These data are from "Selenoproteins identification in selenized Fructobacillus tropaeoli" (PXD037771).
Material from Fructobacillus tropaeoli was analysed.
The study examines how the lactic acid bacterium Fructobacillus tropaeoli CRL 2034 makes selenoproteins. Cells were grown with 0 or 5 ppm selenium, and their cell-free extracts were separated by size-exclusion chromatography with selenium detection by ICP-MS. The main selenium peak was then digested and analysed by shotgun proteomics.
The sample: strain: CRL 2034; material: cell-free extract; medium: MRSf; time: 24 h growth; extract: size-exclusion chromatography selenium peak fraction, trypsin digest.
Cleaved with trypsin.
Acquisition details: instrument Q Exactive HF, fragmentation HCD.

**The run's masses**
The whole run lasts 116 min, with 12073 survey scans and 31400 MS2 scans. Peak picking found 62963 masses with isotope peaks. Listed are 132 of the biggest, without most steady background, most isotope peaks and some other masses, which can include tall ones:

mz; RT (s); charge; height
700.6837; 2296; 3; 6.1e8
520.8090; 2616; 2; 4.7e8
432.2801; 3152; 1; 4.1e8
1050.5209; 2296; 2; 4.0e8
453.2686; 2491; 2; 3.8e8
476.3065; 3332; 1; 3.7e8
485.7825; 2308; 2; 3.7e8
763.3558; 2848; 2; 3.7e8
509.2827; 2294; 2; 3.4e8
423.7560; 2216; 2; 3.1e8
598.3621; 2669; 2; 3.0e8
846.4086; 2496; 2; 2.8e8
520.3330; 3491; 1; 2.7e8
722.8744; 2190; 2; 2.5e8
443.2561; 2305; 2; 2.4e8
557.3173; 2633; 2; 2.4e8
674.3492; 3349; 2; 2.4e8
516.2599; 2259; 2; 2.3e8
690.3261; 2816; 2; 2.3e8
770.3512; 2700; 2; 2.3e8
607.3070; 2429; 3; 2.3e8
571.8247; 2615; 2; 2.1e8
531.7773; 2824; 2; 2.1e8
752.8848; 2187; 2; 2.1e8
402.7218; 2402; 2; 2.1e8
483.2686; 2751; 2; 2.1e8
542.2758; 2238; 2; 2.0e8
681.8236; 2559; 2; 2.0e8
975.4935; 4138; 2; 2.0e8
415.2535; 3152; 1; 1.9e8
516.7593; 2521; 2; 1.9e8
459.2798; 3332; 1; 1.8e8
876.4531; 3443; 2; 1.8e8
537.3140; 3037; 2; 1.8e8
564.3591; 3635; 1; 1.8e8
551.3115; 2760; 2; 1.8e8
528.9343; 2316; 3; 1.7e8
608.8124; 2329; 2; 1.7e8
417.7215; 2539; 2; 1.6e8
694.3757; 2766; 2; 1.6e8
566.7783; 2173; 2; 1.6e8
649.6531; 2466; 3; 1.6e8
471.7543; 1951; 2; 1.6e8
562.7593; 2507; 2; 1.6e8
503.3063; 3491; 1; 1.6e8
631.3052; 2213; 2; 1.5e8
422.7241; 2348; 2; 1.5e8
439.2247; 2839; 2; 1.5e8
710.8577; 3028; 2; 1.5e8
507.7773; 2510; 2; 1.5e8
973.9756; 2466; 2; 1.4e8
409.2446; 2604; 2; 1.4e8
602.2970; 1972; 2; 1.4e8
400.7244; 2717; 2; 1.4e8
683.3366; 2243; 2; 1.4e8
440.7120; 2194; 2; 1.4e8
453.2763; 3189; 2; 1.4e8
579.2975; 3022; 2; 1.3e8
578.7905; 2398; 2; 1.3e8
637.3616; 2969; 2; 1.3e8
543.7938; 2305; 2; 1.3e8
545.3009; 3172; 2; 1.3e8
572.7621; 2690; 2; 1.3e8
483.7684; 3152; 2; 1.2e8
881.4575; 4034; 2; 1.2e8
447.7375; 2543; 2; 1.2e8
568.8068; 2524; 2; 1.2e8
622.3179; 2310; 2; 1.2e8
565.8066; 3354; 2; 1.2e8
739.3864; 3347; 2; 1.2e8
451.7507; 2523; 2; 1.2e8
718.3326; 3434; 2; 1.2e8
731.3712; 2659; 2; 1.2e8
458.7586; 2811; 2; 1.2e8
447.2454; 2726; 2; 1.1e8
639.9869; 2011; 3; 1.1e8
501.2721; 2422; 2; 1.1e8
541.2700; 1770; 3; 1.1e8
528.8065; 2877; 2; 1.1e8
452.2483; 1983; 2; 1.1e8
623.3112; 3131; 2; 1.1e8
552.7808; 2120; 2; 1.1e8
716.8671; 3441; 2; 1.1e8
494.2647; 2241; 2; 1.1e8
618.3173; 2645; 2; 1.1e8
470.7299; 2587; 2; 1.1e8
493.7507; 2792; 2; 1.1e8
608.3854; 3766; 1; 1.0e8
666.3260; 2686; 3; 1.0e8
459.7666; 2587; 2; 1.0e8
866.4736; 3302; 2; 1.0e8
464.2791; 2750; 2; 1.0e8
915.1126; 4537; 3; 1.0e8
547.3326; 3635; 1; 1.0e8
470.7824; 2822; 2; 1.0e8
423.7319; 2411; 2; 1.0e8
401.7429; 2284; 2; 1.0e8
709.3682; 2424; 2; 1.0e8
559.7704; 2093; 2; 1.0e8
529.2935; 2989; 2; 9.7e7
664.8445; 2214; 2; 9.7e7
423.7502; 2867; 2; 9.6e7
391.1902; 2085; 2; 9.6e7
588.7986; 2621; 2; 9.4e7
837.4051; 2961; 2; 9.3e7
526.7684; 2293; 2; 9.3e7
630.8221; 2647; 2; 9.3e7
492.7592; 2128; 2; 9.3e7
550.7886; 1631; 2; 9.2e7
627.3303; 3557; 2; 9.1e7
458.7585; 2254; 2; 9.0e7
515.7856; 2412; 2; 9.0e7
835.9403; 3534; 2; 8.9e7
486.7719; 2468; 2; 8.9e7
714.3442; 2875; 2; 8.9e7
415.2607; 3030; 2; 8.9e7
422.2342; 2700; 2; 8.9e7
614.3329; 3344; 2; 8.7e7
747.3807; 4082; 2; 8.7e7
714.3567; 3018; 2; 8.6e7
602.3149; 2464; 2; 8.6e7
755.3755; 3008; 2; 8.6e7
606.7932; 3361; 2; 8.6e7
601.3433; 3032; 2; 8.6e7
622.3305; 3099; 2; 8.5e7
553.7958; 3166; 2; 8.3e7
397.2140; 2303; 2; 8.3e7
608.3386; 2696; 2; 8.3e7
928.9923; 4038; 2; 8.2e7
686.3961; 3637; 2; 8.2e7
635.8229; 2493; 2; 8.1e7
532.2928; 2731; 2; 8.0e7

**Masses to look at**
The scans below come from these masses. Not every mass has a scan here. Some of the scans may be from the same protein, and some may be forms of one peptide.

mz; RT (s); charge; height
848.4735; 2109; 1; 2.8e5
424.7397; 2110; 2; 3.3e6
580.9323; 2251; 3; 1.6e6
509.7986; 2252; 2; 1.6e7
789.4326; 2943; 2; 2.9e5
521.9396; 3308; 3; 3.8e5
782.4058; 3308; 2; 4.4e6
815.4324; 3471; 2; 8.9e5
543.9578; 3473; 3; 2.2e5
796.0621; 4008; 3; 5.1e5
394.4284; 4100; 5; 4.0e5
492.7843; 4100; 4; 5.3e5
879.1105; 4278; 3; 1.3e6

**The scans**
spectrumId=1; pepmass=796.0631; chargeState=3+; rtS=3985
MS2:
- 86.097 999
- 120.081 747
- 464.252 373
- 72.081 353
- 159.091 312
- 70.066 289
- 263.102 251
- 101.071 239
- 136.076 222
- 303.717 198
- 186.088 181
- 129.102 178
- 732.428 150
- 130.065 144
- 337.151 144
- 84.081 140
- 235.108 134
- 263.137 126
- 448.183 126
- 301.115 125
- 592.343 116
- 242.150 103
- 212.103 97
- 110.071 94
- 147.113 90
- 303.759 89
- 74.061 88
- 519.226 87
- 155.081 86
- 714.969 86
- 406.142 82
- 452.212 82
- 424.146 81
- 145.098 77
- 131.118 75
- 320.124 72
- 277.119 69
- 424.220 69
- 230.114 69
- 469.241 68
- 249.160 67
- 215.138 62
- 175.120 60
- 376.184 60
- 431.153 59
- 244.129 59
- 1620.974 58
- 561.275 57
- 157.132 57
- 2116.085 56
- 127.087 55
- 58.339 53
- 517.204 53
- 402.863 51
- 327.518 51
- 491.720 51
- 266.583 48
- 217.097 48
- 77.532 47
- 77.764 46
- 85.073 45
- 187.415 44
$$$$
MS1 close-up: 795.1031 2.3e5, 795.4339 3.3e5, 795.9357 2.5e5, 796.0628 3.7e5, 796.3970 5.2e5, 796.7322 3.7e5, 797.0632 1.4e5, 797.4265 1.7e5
Labelled peaks:
147.113	y1
74.061	y1(2+)
464.252	y4
592.343	y5
263.102	b2
320.124	b3
448.183	b4
561.275	b5
129.102	y1-H2O
431.153	b4-NH3
235.108	a2
127.087	int PG-CO
155.081	int PG
186.088	int GQ
242.150	int QL
301.115	int DGQ
376.184	int DIF
70.066	Imm-P
84.081	Imm-K-NH3
86.097	Imm-L/I
101.071	Imm-Q
120.081	Imm-F
136.076	Imm-Y
159.091	Imm-W
Matches:
1) FDGQLQADSGWTDIFIKPGYK | 90%
Protein: S-adenosylmethionine:tRNA ribosyltransferase-isomerase (queA, A0A3F3HDJ6)

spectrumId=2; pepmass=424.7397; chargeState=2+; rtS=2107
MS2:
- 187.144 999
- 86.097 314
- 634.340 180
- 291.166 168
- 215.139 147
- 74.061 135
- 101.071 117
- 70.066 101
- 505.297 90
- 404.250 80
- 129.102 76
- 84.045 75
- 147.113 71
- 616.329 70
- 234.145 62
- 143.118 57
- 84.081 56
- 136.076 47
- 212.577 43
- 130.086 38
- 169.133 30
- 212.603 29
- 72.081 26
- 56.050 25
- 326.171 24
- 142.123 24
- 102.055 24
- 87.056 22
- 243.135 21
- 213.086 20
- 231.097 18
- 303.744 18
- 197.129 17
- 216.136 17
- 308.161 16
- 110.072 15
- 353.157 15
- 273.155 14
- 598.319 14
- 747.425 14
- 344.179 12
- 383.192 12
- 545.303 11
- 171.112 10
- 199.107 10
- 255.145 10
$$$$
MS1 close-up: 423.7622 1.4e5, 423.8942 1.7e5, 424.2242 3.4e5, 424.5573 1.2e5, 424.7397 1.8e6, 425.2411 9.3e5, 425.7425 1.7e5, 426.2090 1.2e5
Labelled peaks:
147.113	y1
234.145	y2
291.166	y3
404.250	y4
505.297	y5
634.340	y6
747.425	y7
215.139	b2
344.179	b3
129.102	y1-H2O
130.086	y1-NH3
216.136	y2-H2O
273.155	y3-H2O
616.329	y6-H2O
197.129	b2-H2O
326.171	b3-H2O
74.061	a1
187.144	a2
143.118	int IG-CO
171.112	int IG
213.086	int ET-H2O
231.097	int ET
243.135	int LE
84.045	Imm-E-H2O
84.081	Imm-K-NH3
86.097	Imm-L/I
102.055	Imm-E
Matches:
1) TLETIGSK | 99%
Protein: S-adenosylmethionine:tRNA ribosyltransferase-isomerase (queA, A0A3F3HDJ6)

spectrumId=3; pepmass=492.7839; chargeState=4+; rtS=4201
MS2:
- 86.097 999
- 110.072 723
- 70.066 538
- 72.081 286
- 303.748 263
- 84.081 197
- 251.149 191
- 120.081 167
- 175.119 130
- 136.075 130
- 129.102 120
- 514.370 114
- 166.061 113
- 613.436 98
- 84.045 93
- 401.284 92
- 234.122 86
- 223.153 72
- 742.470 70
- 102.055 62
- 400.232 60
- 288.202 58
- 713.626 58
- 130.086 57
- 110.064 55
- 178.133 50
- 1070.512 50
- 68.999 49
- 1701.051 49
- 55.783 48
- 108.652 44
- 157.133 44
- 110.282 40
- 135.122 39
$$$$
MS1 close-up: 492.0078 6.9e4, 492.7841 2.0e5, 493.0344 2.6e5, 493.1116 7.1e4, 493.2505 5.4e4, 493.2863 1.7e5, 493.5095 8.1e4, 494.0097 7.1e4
Labelled peaks:
175.119	y1
288.202	y2
401.284	y3
514.370	y4
613.436	y5
742.470	y6
251.149	b2
223.153	a2
70.066	Imm-P
72.081	Imm-V
84.045	Imm-E-H2O
86.097	Imm-L/I
102.055	Imm-E
110.072	Imm-H
Matches:
1) LHGIRPETGGHAEVLLLR | 90%
Protein: S-adenosylmethionine:tRNA ribosyltransferase-isomerase (queA, A0A3F3HDJ6)

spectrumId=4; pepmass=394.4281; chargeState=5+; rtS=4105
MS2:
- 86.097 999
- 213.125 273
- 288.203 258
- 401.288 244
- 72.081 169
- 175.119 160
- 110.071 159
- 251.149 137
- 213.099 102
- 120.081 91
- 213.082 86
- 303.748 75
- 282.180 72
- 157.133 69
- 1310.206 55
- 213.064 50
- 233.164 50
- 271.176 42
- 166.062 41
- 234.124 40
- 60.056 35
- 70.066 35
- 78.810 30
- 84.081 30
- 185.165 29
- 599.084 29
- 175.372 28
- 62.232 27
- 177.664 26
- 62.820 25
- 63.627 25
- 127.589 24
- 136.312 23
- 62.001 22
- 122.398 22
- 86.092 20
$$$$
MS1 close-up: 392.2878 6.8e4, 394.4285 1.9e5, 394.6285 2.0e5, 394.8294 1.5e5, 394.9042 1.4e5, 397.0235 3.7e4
Same neutral mass as scan 3, in a different charge state, but 2 min earlier. Recurring here: that scan's b2, y1, y2 and y3.
Labelled peaks:
175.119	y1
288.203	y2
401.288	y3
251.149	b2
271.176	y2-NH3
70.066	Imm-P
72.081	Imm-V
86.097	Imm-L/I
110.071	Imm-H
Matches:
1) LHGIRPETGGHAEVLLLR | 60%
2) another sequence or form | 40%
Protein: S-adenosylmethionine:tRNA ribosyltransferase-isomerase (queA, A0A3F3HDJ6), if the peptide is right

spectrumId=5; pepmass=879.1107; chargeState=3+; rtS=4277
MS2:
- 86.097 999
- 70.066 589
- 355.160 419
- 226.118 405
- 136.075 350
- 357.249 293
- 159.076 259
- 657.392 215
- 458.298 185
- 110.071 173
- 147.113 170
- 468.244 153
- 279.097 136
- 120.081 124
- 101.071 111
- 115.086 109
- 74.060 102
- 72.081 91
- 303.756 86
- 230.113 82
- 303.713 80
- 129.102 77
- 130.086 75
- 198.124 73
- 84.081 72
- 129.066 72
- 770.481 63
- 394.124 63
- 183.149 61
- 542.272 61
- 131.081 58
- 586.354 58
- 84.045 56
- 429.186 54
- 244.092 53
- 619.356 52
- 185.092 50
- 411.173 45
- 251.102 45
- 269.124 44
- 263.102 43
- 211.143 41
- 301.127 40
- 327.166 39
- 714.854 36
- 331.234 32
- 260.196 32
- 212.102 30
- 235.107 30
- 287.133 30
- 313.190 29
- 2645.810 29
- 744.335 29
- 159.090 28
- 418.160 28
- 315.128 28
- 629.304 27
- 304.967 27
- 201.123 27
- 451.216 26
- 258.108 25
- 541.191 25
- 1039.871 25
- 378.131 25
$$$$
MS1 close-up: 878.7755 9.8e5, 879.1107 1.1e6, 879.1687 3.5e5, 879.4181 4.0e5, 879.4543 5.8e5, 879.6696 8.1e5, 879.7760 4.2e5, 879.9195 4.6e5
Labelled peaks:
147.113	y1
74.060	y1(2+)
260.196	y2
357.249	y3
458.298	y4
586.354	y5
657.392	y6
770.481	y7
619.356	y11(2+)
301.127	b2
429.186	b3
542.272	b4
629.304	b5
744.335	b6
129.102	y1-H2O
130.086	y1-NH3
411.173	b3-H2O
183.149	int LP-CO
198.124	int PQ-CO
201.123	int LS
211.143	int LP
212.102	int QT-H2O
226.118	int PQ
230.113	int QT
235.107	int DF-CO
251.102	int DY-CO
258.108	int QE
263.102	int DF
279.097	int DY
327.166	int QTP
355.160	int PQE
378.131	int DFD
394.124	int DYD
468.244	int LPQE
541.191	int DFDY
70.066	Imm-P
84.045	Imm-E-H2O
84.081	Imm-K-NH3
86.097	Imm-L/I
101.071	Imm-Q
110.071	Imm-H
120.081	Imm-F
136.075	Imm-Y
Matches:
1) HYQLSDFDYDLPQELIAQTPLK picked at isotope +1 | 99%
Protein: S-adenosylmethionine:tRNA ribosyltransferase-isomerase (queA, A0A3F3HDJ6)

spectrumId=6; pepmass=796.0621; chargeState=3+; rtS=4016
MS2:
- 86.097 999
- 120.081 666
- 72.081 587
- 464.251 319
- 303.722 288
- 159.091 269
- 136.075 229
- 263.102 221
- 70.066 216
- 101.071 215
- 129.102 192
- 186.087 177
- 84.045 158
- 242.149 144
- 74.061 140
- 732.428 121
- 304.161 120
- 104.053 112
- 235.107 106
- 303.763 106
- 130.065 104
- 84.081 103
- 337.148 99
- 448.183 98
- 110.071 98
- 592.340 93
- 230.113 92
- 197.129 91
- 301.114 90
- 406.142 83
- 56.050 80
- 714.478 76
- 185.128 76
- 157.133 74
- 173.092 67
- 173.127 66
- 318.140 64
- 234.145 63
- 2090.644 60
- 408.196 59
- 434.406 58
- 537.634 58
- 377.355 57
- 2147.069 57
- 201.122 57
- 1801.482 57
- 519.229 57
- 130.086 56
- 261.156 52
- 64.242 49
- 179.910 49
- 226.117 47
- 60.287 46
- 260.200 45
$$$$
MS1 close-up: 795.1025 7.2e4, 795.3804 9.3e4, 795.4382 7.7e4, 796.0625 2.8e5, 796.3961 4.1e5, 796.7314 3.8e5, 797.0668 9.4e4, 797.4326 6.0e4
The same precursor as scan 1. Recurring here: scan 1's b2, b4, y1(2+), y4 and y5.
Labelled peaks:
74.061	y1(2+)
464.251	y4
592.340	y5
263.102	b2
448.183	b4
129.102	y1-H2O
130.086	y1-NH3
235.107	a2
186.087	int GQ
242.149	int QL
301.114	int DGQ
70.066	Imm-P
84.045	Imm-Q-NH3
84.081	Imm-K-NH3
86.097	Imm-L/I
101.071	Imm-Q
120.081	Imm-F
136.075	Imm-Y
159.091	Imm-W
Matches:
1) FDGQLQADSGWTDIFIKPGYK | 90%
Protein: S-adenosylmethionine:tRNA ribosyltransferase-isomerase (queA, A0A3F3HDJ6)

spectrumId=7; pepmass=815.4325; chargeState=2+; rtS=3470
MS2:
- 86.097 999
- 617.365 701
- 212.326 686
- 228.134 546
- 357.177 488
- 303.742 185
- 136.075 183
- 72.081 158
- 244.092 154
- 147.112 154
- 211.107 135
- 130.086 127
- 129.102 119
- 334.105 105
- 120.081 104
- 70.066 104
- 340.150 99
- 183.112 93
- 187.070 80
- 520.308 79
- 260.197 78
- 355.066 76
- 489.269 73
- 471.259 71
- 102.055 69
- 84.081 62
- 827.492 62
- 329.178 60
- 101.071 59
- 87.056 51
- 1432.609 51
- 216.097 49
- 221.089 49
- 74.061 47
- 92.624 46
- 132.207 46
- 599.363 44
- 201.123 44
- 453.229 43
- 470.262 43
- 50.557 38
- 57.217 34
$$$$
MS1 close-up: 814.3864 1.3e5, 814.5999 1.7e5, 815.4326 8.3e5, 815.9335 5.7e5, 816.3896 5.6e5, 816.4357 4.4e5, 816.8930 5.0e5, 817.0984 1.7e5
Labelled peaks:
147.112	y1
260.197	y2
520.308	y4
617.365	y5
827.492	y7
228.134	b2
357.177	b3
470.262	b4
129.102	y1-H2O
130.086	y1-NH3
211.107	b2-NH3
340.150	b3-NH3
453.229	b4-NH3
329.178	a3
187.070	int GE
216.097	int NE-CO
244.092	int NE
334.105	int GEM[+15.9949]
471.259	int LPPY
70.066	Imm-P
84.081	Imm-K-NH3
86.097	Imm-L/I
87.056	Imm-N
102.055	Imm-E
136.075	Imm-Y
Matches:
1) LNELGEM[+15.9949]PLPPYIK | 99%
Protein: S-adenosylmethionine:tRNA ribosyltransferase-isomerase (queA, A0A3F3HDJ6)

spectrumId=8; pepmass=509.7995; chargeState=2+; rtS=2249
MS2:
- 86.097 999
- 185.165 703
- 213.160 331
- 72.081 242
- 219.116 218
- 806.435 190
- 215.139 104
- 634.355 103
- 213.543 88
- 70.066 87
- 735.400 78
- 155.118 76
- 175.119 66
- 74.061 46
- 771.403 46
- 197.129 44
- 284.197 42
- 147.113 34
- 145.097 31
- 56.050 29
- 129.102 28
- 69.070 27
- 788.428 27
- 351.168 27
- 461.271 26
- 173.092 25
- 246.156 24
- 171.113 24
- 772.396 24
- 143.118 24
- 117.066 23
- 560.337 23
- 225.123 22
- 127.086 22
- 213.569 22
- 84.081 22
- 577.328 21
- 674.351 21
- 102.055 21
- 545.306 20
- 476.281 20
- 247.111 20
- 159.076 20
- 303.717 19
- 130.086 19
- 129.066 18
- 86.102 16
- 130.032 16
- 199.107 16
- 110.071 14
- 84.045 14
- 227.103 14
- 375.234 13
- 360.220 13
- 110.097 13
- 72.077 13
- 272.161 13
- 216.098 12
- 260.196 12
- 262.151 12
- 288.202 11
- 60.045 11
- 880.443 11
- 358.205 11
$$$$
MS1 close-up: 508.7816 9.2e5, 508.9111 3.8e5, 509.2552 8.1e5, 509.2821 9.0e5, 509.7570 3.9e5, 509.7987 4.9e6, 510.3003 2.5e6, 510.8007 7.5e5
Labelled peaks:
175.119	y1
288.202	y2
375.234	y3
476.281	y4
577.328	y5
634.355	y6
735.400	y7
806.435	y8
213.160	b2
284.197	b3
358.205	y3-NH3
788.428	y8-H2O
185.165	a2
143.118	int VA-CO
145.097	int AT-CO
159.076	int TG
171.113	int VA
173.092	int AT
272.161	int VAT
60.045	Imm-S
72.081	Imm-V
74.061	Imm-T
86.097	Imm-L/I
Matches:
1) IVATGTTSIR | 99%
Protein: S-adenosylmethionine:tRNA ribosyltransferase-isomerase (queA, A0A3F3HDJ6)

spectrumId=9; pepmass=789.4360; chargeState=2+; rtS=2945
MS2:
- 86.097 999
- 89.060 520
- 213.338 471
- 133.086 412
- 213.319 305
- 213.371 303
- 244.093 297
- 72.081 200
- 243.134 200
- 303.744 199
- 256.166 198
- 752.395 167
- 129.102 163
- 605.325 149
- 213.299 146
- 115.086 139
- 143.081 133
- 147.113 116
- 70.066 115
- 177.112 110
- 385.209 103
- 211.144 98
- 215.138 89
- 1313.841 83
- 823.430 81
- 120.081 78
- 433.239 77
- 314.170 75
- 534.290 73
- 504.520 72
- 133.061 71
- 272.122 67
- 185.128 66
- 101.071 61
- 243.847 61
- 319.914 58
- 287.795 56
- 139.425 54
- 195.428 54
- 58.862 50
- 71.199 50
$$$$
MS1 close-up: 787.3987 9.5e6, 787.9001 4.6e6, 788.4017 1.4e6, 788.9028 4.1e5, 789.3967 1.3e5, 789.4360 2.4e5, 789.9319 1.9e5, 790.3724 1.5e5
Labelled peaks: no assignments
Matches: no reliable match

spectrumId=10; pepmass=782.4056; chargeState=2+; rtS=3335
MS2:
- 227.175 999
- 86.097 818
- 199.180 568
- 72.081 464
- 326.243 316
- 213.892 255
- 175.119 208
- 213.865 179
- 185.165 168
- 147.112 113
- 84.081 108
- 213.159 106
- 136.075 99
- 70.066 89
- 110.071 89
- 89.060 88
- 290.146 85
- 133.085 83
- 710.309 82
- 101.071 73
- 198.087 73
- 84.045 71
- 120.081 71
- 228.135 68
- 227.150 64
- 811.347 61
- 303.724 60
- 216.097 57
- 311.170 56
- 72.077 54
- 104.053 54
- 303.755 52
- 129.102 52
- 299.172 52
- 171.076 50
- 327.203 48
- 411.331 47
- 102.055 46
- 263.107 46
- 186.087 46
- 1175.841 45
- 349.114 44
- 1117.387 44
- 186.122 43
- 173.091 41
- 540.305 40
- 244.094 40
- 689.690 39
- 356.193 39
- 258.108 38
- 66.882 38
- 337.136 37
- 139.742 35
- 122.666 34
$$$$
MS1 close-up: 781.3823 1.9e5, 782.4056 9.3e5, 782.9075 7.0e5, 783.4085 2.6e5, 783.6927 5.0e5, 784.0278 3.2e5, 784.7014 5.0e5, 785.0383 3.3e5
Labelled peaks:
175.119	y1
290.146	y2
710.309	y6
227.175	b2
326.243	b3
199.180	a2
185.165	int LV-CO
186.087	int NA
213.159	int LV
228.135	int LN
299.172	int LNA
327.203	int VLN
72.081	Imm-V
84.045	Imm-E-H2O
86.097	Imm-L/I
102.055	Imm-E
136.075	Imm-Y
Matches:
1) LLVLNAETGAYEDR | 90%
Protein: S-adenosylmethionine:tRNA ribosyltransferase-isomerase (queA, A0A3F3HDJ6)

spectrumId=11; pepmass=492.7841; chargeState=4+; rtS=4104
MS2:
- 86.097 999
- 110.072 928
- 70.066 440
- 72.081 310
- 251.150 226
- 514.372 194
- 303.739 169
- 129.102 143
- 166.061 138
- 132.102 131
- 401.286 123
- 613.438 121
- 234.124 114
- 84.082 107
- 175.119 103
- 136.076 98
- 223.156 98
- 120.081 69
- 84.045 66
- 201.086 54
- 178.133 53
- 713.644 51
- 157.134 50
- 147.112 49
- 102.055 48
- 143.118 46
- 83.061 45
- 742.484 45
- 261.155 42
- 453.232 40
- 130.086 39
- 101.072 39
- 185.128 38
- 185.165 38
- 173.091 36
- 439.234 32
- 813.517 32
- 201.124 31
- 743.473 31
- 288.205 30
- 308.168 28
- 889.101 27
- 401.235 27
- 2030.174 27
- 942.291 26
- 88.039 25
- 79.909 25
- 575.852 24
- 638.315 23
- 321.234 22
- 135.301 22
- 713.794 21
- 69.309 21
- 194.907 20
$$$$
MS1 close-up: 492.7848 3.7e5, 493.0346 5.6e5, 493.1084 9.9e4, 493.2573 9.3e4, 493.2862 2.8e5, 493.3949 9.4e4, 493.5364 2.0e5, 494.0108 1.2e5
Same precursor as scan 3, but 2 min earlier. Recurring here: scan 3's b2, y1, y2, y3, y4, y5 and y6.
Labelled peaks:
175.119	y1
288.205	y2
401.286	y3
514.372	y4
613.438	y5
742.484	y6
813.517	y7
251.150	b2
308.168	b3
223.156	a2
173.091	int AE-CO
201.086	int AE
70.066	Imm-P
72.081	Imm-V
84.045	Imm-E-H2O
86.097	Imm-L/I
102.055	Imm-E
110.072	Imm-H
Matches:
1) LHGIRPETGGHAEVLLLR | 99%
Protein: S-adenosylmethionine:tRNA ribosyltransferase-isomerase (queA, A0A3F3HDJ6)

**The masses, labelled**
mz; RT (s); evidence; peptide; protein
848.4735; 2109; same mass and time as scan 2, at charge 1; TLETIGSK; queA
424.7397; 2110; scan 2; TLETIGSK; queA
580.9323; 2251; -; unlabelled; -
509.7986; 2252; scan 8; IVATGTTSIR; queA
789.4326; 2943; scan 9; unlabelled; -
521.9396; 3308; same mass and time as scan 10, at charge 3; LLVLNAETGAYEDR; queA
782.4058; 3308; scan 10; LLVLNAETGAYEDR; queA
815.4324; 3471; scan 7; LNELGEM[+15.9949]PLPPYIK; queA
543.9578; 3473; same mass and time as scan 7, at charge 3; LNELGEM[+15.9949]PLPPYIK; queA
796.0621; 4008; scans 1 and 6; FDGQLQADSGWTDIFIKPGYK; queA
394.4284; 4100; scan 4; LHGIRPETGGHAEVLLLR (uncertain); queA, if the peptide is right
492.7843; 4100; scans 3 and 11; LHGIRPETGGHAEVLLLR; queA
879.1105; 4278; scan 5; HYQLSDFDYDLPQELIAQTPLK picked at isotope +1; queA

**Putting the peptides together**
- Scans 1, 2, 3, 5, 6, 7, 8, 10 and 11: 7 peptides of S-adenosylmethionine:tRNA ribosyltransferase-isomerase (queA, A0A3F3HDJ6). These scans cover residues 6-27, 34-47, 74-91, 152-165 and 259-297 of its 353 residues. Scan 4 may belong here too.